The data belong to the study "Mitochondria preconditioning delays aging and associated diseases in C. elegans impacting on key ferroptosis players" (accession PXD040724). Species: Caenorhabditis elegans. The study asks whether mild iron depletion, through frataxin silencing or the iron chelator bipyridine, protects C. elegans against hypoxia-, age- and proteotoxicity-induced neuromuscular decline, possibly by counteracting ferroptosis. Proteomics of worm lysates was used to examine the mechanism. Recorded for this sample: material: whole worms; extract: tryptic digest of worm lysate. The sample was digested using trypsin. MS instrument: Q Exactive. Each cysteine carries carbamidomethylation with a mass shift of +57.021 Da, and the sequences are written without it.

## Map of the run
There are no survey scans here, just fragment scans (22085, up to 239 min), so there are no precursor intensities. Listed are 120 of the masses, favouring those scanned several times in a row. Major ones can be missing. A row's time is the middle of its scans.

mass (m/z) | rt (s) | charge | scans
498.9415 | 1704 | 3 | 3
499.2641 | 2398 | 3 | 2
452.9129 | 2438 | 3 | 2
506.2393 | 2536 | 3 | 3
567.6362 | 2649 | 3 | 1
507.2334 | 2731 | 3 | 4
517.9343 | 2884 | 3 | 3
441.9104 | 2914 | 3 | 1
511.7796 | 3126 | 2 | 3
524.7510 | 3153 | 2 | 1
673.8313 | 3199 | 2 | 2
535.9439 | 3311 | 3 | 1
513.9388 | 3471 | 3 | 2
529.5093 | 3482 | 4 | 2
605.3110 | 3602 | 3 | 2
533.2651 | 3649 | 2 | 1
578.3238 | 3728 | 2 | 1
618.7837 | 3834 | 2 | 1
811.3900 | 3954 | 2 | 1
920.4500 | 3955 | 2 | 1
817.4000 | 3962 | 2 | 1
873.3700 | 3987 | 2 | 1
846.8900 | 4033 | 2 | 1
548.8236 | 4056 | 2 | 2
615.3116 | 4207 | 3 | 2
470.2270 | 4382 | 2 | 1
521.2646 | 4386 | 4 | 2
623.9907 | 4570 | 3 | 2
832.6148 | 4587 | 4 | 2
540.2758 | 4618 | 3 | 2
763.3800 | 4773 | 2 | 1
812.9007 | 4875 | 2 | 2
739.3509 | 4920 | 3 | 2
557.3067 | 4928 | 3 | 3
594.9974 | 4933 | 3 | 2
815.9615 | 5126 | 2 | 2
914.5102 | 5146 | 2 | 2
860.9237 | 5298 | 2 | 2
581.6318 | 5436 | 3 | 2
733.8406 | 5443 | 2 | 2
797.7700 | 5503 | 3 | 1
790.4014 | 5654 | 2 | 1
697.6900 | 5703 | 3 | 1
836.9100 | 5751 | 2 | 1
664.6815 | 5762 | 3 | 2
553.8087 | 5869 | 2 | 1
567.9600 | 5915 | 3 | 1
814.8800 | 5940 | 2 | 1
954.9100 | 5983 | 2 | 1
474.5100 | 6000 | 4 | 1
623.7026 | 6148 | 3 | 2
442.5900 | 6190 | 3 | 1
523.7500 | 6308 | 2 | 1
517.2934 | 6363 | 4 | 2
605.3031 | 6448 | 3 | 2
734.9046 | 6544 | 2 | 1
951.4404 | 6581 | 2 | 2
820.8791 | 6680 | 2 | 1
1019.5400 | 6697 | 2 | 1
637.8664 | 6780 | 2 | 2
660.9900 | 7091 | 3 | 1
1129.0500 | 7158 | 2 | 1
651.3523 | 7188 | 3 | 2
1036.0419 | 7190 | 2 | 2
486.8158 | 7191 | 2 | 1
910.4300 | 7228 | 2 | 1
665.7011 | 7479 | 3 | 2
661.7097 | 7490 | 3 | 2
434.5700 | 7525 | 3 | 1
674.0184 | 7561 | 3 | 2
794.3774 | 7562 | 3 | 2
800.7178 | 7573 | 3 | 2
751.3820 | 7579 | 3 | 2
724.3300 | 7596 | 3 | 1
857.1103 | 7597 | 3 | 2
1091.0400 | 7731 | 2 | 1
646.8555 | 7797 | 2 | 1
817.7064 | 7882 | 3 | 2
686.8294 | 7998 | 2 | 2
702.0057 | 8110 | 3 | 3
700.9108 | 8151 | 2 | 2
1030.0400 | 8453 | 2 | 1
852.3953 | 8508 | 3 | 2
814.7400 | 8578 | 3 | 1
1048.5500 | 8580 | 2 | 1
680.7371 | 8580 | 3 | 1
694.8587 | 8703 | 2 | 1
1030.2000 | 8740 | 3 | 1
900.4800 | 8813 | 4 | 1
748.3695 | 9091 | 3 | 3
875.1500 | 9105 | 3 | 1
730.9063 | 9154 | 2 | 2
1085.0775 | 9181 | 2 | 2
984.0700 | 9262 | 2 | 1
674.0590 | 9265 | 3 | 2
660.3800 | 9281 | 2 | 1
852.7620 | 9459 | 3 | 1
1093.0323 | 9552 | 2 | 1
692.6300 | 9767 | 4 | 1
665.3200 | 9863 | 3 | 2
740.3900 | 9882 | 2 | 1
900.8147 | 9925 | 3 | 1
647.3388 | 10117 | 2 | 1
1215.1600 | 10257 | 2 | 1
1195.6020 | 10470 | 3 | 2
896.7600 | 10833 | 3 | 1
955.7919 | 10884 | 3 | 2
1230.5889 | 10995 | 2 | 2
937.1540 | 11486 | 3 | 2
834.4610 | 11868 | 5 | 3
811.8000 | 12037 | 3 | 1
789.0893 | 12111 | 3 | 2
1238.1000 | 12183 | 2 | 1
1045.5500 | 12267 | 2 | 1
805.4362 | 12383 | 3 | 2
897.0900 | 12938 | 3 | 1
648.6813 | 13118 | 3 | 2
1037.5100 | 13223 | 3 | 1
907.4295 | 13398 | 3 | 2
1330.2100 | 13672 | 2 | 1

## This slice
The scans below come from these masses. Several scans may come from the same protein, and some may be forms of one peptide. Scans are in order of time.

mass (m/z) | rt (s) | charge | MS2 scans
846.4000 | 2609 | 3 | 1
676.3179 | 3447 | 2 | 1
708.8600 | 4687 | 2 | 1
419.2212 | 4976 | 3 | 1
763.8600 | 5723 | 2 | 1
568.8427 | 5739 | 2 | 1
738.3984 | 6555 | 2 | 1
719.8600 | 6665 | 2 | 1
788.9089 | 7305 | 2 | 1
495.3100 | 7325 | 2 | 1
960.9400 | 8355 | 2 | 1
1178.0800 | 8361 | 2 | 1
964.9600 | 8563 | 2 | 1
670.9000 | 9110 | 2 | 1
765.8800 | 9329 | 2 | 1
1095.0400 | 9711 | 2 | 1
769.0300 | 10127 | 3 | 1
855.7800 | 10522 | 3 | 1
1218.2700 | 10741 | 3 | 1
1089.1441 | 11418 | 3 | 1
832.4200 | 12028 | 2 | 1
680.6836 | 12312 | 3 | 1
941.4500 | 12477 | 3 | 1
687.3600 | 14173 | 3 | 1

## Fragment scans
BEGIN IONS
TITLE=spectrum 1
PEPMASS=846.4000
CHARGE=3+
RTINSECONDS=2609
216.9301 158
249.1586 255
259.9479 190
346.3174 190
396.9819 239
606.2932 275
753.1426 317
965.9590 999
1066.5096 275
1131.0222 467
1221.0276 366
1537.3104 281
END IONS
Interpretation: none found

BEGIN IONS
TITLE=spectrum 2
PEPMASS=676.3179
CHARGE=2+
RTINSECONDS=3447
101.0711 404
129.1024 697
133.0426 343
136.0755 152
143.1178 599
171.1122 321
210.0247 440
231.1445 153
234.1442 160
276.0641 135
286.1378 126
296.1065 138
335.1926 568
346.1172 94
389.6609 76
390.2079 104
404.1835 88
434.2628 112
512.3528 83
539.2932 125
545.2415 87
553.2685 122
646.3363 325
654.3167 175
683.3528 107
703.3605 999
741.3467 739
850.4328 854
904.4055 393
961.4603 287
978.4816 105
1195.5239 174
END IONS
Interpretation: GVGCQFGPDVTSK
Estimated probability: 99%
Other candidates: none
Explained peaks: 101.07 (Imm-Q); 129.10 (a2); 133.04 (Imm-C(cam)); 234.14 (y2); 335.19 (y3); 346.12 (internal GCQ); 434.26 (y4); 646.34 (y6); 703.36 (y7); 850.43 (y8); 961.46 (y9-NH3); 978.48 (y9); 1195.52 (y11)
Looks chimeric with: GLDCYSTYTNR (2+), giving 171.11 (b2); 286.14 (b3); 390.21 (y3); 553.27 (y4); 654.32 (y5); 741.35 (y6)

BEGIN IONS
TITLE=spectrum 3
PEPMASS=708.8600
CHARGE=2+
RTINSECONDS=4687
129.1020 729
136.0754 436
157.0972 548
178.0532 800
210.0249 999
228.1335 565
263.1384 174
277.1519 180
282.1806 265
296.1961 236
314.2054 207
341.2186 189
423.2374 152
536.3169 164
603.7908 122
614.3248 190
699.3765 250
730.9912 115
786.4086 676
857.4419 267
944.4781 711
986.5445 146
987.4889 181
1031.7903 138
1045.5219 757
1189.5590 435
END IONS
Interpretation: VGAGSTSASYITFR
Estimated probability: 99%
Other candidates: none
Explained peaks: 129.10 (a2); 136.08 (Imm-Y); 157.10 (b2); 228.13 (b3); 277.15 (internal YI); 423.24 (y3); 536.32 (y4); 699.38 (y5); 786.41 (y6); 857.44 (y7); 944.48 (y8); 1045.52 (y9); 1189.56 (y11)

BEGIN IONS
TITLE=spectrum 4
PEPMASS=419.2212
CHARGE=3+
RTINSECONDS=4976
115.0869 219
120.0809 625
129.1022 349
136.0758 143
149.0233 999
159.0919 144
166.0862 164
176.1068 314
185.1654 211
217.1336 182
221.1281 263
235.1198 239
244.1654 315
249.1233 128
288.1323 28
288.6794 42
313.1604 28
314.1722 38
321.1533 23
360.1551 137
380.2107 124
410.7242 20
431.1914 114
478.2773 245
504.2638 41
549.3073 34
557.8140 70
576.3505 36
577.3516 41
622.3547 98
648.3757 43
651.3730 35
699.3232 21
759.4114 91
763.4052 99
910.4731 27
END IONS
Interpretation: FTPFDAVPHPK
Estimated probability: 99%
Other candidates: none
Explained peaks: 120.08 (Imm-F); 129.10 (y1-H2O); 221.13 (a2); 244.17 (y2); 249.12 (b2); 360.16 (internal PFD); 431.19 (internal PFDA); 478.28 (y4); 504.26 (y9++); 577.35 (y5); 648.38 (y6); 763.41 (y7); 910.47 (y8)

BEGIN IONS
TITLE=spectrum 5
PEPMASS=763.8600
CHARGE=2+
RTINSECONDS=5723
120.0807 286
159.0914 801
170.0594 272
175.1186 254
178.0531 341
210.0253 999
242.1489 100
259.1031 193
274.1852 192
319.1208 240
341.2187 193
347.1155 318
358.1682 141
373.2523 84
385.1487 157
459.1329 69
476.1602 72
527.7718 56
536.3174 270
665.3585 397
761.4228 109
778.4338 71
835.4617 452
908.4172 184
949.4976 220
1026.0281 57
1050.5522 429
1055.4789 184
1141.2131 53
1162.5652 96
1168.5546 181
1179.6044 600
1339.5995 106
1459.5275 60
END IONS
Interpretation: WCETNGIEYVVR selected as M+1
Estimated probability: 99%
Other candidates: none
Explained peaks: 159.09 (Imm-W); 175.12 (y1); 274.19 (y2); 319.12 (a2); 347.12 (b2); 373.25 (y3); 476.16 (b3); 536.32 (y4); 665.36 (y5); 761.42 (y6-NH3); 778.43 (y6); 835.46 (y7); 949.50 (y8); 1050.55 (y9); 1162.57 (y10-NH3); 1179.60 (y10); 1339.60 (y11)

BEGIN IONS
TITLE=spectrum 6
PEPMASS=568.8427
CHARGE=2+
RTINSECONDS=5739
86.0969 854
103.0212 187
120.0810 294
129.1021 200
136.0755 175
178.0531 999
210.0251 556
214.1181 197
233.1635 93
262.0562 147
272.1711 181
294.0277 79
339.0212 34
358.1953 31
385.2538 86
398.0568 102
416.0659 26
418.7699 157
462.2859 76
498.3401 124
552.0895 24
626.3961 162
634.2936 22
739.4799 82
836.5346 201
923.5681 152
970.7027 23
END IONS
Interpretation: VNSPLQIIPR
Estimated probability: 99%
Other candidates: none
Explained peaks: 86.10 (Imm-L/I); 214.12 (b2); 272.17 (y2); 385.25 (y3); 418.77 (y7++); 462.29 (y8++); 498.34 (y4); 626.40 (y5); 739.48 (y6); 836.53 (y7); 923.57 (y8)

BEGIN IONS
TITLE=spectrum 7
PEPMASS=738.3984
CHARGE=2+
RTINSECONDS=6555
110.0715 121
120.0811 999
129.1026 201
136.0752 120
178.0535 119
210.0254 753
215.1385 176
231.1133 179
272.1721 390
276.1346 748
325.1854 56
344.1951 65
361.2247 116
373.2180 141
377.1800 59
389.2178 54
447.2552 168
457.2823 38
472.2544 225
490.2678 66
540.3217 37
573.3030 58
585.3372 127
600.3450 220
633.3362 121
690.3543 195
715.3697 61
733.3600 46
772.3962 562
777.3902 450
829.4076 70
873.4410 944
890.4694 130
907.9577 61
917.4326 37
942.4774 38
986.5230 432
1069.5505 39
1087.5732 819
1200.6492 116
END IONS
Interpretation: GAFITITGDNLTPR
Estimated probability: 99%
Other candidates: none
Explained peaks: 120.08 (Imm-F); 215.14 (internal IT); 272.17 (y2); 276.13 (b3); 361.22 (a4); 373.22 (y3); 389.22 (b4); 472.25 (b5-H2O); 490.27 (b5); 585.34 (b6-H2O); 600.35 (y5); 715.37 (y6); 772.40 (y7); 873.44 (y8); 986.52 (y9); 1069.55 (y10-H2O); 1087.57 (y10); 1200.65 (y11)

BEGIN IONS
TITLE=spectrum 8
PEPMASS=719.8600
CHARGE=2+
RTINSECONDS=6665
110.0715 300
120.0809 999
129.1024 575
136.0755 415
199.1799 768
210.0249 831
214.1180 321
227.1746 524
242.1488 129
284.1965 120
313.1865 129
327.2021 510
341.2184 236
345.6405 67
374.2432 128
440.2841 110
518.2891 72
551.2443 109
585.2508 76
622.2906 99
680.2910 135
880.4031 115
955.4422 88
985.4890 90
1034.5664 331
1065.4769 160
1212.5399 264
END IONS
Interpretation: LLFANSIEGDMTK
Estimated probability: 90%
Other candidates: none
Explained peaks: 120.08 (Imm-F); 129.10 (y1-H2O); 199.18 (a2); 227.17 (b2); 374.24 (b3); 551.24 (y5); 680.29 (y6); 880.40 (y8); 1065.48 (y10); 1212.54 (y11)

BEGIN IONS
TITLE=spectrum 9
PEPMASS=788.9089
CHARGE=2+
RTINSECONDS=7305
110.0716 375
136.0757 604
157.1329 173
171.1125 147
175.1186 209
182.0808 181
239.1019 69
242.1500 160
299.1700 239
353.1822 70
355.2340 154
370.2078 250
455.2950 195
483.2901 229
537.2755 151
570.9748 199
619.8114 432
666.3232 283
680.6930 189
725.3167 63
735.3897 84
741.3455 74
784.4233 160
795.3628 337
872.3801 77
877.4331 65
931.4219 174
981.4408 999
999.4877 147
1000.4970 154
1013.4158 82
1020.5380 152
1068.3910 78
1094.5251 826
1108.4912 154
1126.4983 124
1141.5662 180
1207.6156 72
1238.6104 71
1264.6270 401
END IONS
Interpretation: ALQGLIWEEAYQR
Estimated probability: 99%
Other candidates: none
Explained peaks: 136.08 (Imm-Y); 157.13 (a2); 171.11 (internal GL); 175.12 (y1); 242.15 (internal LQ); 299.17 (internal LQG); 353.18 (b4-NH3); 370.21 (b4); 455.30 (a5); 483.29 (b5); 537.28 (y4); 666.32 (y5); 795.36 (y6); 981.44 (y7); 1094.53 (y8); 1207.62 (y9); 1264.63 (y10)

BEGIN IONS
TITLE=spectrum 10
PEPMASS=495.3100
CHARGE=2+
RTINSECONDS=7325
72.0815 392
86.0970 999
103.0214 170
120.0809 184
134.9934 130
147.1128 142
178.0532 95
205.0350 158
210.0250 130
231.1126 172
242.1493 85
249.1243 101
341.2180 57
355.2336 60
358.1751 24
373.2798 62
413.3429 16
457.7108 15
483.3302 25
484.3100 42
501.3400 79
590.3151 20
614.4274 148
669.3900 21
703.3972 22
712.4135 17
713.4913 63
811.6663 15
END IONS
Interpretation: EFVLQLIK
Estimated probability: 90%
Other candidates: none
Explained peaks: 72.08 (Imm-V); 86.10 (Imm-L/I); 120.08 (Imm-F); 147.11 (y1); 242.15 (internal LQ); 249.12 (a2); 341.22 (internal VLQ); 355.23 (internal LQL); 358.18 (b3-H2O); 373.28 (y3); 483.33 (y4-H2O); 484.31 (y4-NH3); 501.34 (y4); 614.43 (y5); 713.49 (y6)

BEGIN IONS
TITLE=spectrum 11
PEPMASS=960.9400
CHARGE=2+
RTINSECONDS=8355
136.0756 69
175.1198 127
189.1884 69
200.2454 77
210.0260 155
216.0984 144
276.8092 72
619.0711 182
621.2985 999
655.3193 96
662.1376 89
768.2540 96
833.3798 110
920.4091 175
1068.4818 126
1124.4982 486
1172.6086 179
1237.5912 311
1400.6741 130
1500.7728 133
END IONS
Interpretation: SQFSAYLGFSPDPSFDR
Estimated probability: 99%
Other candidates: none
Explained peaks: 136.08 (Imm-Y); 175.12 (y1); 216.10 (b2); 621.30 (y5); 833.38 (y7); 920.41 (y8); 1124.50 (y10); 1237.59 (y11); 1400.67 (y12)

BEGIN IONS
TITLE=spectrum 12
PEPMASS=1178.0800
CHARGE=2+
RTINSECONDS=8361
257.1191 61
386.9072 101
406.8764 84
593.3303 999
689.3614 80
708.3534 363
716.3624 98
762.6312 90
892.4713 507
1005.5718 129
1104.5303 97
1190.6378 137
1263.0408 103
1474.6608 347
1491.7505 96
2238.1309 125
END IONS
Interpretation: ELYGSALEDADNAIAIDPSYVK selected as M+1
Estimated probability: 90%
Other candidates: none
Explained peaks: 593.33 (y5); 708.35 (y6); 716.36 (b7-H2O); 892.47 (y8); 1005.57 (y9); 1104.53 (y21-NH3++); 1190.64 (y11); 1491.75 (y14)

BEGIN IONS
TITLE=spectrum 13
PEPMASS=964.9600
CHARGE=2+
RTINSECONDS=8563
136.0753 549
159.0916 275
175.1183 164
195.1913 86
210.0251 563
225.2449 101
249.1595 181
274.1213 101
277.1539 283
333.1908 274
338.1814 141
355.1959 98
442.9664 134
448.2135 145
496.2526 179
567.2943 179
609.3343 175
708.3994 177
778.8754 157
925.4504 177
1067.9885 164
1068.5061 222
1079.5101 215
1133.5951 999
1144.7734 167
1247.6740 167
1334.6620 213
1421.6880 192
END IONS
Interpretation: FSSWSSNPVNDVLSAYR
Estimated probability: 99%
Other candidates: none
Explained peaks: 136.08 (Imm-Y); 159.09 (Imm-W); 175.12 (y1); 338.18 (y2); 496.25 (y4); 567.29 (y10++); 609.33 (y5); 708.40 (y6); 1133.60 (y10); 1334.66 (y12); 1421.69 (y13)

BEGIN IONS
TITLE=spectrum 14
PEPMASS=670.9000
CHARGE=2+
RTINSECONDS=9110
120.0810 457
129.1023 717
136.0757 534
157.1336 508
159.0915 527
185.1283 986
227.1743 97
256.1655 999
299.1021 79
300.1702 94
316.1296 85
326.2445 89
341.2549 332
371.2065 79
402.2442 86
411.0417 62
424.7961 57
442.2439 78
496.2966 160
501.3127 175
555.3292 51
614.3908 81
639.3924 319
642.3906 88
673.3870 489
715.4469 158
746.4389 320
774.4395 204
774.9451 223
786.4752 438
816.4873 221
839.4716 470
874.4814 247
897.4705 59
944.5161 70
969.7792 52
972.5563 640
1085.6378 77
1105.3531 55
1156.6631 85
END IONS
Interpretation: LAAIWLAENVLK
Estimated probability: 90%
Other candidates: none
Explained peaks: 129.10 (y1-H2O); 157.13 (a2); 159.09 (Imm-W); 185.13 (b2); 256.17 (b3); 300.17 (internal IW); 341.25 (y3-H2O); 371.21 (internal AIW); 442.24 (internal AAIW); 555.33 (b5); 673.39 (y6); 786.48 (y7); 972.56 (y8); 1085.64 (y9); 1156.66 (y10)

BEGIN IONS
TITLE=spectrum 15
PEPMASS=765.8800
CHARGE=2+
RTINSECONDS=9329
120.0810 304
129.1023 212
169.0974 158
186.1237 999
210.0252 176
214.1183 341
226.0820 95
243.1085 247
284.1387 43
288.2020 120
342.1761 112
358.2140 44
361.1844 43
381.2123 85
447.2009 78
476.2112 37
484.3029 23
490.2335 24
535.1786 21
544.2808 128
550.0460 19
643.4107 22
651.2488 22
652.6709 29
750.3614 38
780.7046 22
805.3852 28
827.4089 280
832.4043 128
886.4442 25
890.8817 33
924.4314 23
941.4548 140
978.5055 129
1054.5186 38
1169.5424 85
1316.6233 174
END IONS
Interpretation: NVFDLNPWYFSK selected as M+1
Estimated probability: 99%
Other candidates: none
Explained peaks: 120.08 (Imm-F); 129.10 (y1-H2O); 186.12 (a2); 214.12 (b2); 284.14 (internal PW); 361.18 (b3); 381.21 (y3); 447.20 (internal PWY); 476.21 (b4); 544.28 (y4); 827.41 (y6); 924.43 (y7-NH3); 941.45 (y7); 1054.52 (y8); 1169.54 (y9); 1316.62 (y10)

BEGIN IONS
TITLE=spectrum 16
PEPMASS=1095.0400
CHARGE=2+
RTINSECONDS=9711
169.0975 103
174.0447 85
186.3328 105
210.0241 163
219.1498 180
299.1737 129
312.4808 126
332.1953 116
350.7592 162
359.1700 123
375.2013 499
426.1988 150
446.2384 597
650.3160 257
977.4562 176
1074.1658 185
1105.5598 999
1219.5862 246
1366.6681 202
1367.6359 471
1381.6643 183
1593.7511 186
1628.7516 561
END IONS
Interpretation: FSQVVGPDFKEFFVHDYK
Estimated probability: 60%
Other candidates: none
Explained peaks: 977.46 (b9); 1105.56 (b10); 1381.66 (b12); 1628.75 (y13)

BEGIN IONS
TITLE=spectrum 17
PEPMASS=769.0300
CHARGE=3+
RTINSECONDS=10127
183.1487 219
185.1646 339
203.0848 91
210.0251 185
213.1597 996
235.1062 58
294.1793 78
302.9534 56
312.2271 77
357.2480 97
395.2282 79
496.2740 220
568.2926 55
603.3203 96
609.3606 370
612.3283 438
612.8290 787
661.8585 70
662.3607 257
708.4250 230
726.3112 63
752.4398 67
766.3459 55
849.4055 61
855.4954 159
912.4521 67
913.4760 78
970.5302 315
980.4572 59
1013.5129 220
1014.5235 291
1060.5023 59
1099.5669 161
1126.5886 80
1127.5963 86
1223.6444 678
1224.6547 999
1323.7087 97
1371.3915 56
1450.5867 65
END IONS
Interpretation: AMLNQGQSNDFEDFVLTTFK
Estimated probability: 90%
Other candidates: none
Explained peaks: 203.08 (b2); 294.18 (y2); 395.23 (y3); 496.27 (y4); 609.36 (y5); 708.43 (y6); 855.50 (y7); 970.53 (y8); 1099.57 (y9); 1450.59 (b13)

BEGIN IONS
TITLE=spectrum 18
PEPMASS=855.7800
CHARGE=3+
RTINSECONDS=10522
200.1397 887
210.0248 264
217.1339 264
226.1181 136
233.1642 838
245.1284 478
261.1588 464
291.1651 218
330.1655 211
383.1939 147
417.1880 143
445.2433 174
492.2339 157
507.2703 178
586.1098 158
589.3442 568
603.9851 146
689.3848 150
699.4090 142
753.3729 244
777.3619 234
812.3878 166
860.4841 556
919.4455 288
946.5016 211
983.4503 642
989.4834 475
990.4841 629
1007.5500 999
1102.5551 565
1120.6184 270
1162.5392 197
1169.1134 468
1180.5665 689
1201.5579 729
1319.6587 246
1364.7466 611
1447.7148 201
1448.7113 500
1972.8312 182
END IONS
Interpretation: GVHAIDDFQFAPFIFGSAQLIGSK
Estimated probability: 90%
Other candidates: none
Explained peaks: 291.17 (y3); 492.23 (b9++); 699.41 (y7-NH3); 860.48 (y9); 983.45 (b9); 1007.55 (y10); 1120.62 (y11); 1201.56 (b11); 1364.75 (y13)

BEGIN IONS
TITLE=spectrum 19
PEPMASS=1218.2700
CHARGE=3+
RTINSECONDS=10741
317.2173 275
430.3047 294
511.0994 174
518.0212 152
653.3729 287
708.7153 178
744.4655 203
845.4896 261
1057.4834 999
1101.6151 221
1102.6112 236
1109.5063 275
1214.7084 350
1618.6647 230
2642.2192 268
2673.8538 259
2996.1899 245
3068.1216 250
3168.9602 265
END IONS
Interpretation: LNTLRDDNDPSQTFEGENFMILQQTSNILLGK selected as M+1
Estimated probability: 45%
Other candidates: LNTLRDDNDPSQTFEGEN(+0.98)FMILQQTSNILLGK, probability 10%
The extra dalton could be deamidation or an isotope peak.
Explained peaks (first sequence): 317.22 (y3); 430.30 (y4); 744.47 (y7); 1057.48 (b9); 1101.62 (y10); 1102.61 (y10 isotope); 1214.71 (y11)

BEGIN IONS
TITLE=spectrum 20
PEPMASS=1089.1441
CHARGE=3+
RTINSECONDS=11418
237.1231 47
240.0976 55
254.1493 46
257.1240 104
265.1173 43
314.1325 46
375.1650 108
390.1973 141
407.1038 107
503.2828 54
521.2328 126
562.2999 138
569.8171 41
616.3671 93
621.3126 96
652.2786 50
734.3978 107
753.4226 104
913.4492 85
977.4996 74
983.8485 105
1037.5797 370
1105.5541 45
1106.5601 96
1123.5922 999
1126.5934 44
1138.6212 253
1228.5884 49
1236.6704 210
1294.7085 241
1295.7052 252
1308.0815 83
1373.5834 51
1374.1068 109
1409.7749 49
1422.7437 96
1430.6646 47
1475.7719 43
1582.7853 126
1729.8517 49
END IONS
Interpretation: YTQQMCDMFTETFCWLPLCHLINEK
Estimated probability: 99%
Other candidates: none
Explained peaks: 237.12 (a2); 257.12 (internal QQ); 265.12 (b2); 375.17 (b3-H2O); 390.20 (y3); 407.10 (internal MCD); 503.28 (y4); 521.23 (b4); 562.30 (y9++); 616.37 (y5); 621.31 (internal PLCHL); 652.28 (b5); 734.40 (internal PLCHLI); 753.42 (y6); 913.45 (y7); 1106.56 (y9-NH3); 1123.59 (y9); 1236.67 (y10); 1373.58 (b21-NH3++); 1422.74 (y11); 1582.79 (y12); 1729.85 (y13)

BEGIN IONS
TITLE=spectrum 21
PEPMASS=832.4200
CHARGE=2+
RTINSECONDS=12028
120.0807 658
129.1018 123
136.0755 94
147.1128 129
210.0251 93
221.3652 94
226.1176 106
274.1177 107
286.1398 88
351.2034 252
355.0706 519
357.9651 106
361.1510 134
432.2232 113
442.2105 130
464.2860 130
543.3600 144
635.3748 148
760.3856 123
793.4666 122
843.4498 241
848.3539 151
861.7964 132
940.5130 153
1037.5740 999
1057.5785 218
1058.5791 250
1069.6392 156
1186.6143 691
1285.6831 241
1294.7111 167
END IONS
Interpretation: GSFSVETIFTMIGFK
Estimated probability: 99%
Other candidates: none
Explained peaks: 120.08 (Imm-F); 129.10 (y1-H2O); 147.11 (y1); 274.12 (b3-H2O); 351.20 (y3); 361.15 (b4-H2O); 464.29 (y4); 760.39 (y13++); 843.45 (y7); 1057.58 (y9); 1058.58 (y9 isotope); 1186.61 (y10); 1285.68 (y11)

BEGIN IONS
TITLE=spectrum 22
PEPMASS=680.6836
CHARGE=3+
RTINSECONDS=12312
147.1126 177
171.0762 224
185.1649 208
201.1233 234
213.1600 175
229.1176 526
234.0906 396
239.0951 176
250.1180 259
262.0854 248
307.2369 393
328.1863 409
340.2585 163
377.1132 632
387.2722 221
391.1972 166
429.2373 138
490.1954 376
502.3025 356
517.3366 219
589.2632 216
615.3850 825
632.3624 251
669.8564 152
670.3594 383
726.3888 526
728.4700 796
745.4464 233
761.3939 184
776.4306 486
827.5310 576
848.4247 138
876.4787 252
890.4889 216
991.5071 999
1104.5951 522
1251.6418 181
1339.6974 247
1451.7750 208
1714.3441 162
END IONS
Interpretation: CTDLVISFIDMLDKLEK
Estimated probability: 99%
Other candidates: none
Explained peaks: 147.11 (y1); 185.16 (internal LV-CO); 201.12 (internal IS); 213.16 (internal LV); 229.12 (internal DL); 234.09 (a2); 262.09 (b2); 328.19 (internal DLV); 377.11 (b3); 490.20 (b4); 517.34 (y4); 589.26 (b5); 632.36 (y5); 669.86 (y11++); 726.39 (y12++); 745.45 (y6); 876.48 (y7); 991.51 (y8); 1104.60 (y9); 1251.64 (y10); 1451.78 (y12)

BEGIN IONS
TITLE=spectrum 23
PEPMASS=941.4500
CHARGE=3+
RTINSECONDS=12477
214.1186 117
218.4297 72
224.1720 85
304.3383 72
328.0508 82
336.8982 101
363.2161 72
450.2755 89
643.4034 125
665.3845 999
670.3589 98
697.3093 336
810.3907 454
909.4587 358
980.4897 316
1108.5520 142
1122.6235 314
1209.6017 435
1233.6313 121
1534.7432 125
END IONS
Interpretation: no reliable match

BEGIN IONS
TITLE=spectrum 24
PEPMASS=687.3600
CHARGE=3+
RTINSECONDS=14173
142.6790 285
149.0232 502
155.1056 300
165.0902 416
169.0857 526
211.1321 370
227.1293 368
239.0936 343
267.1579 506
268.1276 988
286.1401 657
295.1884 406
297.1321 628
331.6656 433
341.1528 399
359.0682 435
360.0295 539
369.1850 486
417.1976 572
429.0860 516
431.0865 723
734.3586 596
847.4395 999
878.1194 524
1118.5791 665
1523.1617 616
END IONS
Interpretation: (+42.01)-AATITDDIVATVLESIEEK
Estimated probability: 60%
Other candidates: none
Explained peaks: 268.13 (b3-H2O); 286.14 (b3); 734.36 (y6); 847.44 (y7); 1118.58 (y10)

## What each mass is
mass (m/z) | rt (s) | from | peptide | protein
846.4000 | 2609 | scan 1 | not assigned | -
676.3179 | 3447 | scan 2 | GVGCQFGPDVTSK | pph-5
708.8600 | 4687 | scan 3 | VGAGSTSASYITFR | EGF-like domain-containing protein (Q21884)
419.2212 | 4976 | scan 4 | FTPFDAVPHPK | pph-5
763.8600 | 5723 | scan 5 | WCETNGIEYVVR selected as M+1 | pph-5
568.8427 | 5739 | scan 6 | VNSPLQIIPR | EGF-like domain-containing protein (Q21884)
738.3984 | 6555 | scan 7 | GAFITITGDNLTPR | pph-5
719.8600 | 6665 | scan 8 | LLFANSIEGDMTK | F58H1.3
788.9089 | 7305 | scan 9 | ALQGLIWEEAYQR | F58H1.3
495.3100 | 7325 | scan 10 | EFVLQLIK | pph-5
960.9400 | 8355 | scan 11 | SQFSAYLGFSPDPSFDR | EGF-like domain-containing protein (Q21884)
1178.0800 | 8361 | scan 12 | ELYGSALEDADNAIAIDPSYVK selected as M+1 | pph-5
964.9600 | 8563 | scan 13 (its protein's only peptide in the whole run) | FSSWSSNPVNDVLSAYR | acox-3 (rests on one peptide)
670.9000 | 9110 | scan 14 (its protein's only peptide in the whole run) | LAAIWLAENVLK | coq-3 (rests on one peptide)
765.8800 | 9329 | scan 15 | NVFDLNPWYFSK selected as M+1 | Serine/threonine-protein phosphatase 2A activator (Q9BL35)
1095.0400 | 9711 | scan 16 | FSQVVGPDFKEFFVHDYK (uncertain) | EGF-like domain-containing protein (Q21884), if the peptide is right
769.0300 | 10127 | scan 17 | AMLNQGQSNDFEDFVLTTFK | EGF-like domain-containing protein (Q21884)
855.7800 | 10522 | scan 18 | GVHAIDDFQFAPFIFGSAQLIGSK | Serine/threonine-protein phosphatase 2A activator (Q9BL35)
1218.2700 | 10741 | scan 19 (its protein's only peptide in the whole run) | LNTLRDDNDPSQTFEGENFMILQQTSNILLGK selected as M+1 (only a guess) | acox-3, if the peptide is right (rests on one peptide)
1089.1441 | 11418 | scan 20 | YTQQMCDMFTETFCWLPLCHLINEK | pph-5
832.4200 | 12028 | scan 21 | GSFSVETIFTMIGFK | pph-5
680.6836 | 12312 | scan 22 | CTDLVISFIDMLDKLEK | Serine/threonine-protein phosphatase 2A activator (Q9BL35)
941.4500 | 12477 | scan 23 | not assigned | -
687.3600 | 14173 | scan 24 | (+42.01)-AATITDDIVATVLESIEEK (uncertain) | pph-5, if the peptide is right

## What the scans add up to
- Scans 2, 4, 5, 7, 10, 12, 20 and 21: 8 peptides of Serine/threonine-protein phosphatase 5 (pph-5, Q9NES8). These scans cover residues 76-97, 188-195, 275-289, 322-346, 400-424 and 458-482 of its 496 residues. Scan 24 may belong here too.
- Scans 3, 6, 11 and 17: 4 peptides of EGF-like domain-containing protein (CELE_R09H10.5, Q21884). These scans cover residues 711-730, 983-999, 1434-1443 and 1459-1472 of its 1621 residues. Scan 16 may belong here too.
- Scans 8 and 9: 2 peptides of Enolase-phosphatase E1 (F58H1.3, Q21012). These scans cover residues 104-116 and 154-166 of its 248 residues.
- Scans 15, 18 and 22: 3 peptides of Serine/threonine-protein phosphatase 2A activator (CELE_Y71H2AM.20, Q9BL35). These scans cover residues 15-26, 53-69 and 192-215 of its 375 residues.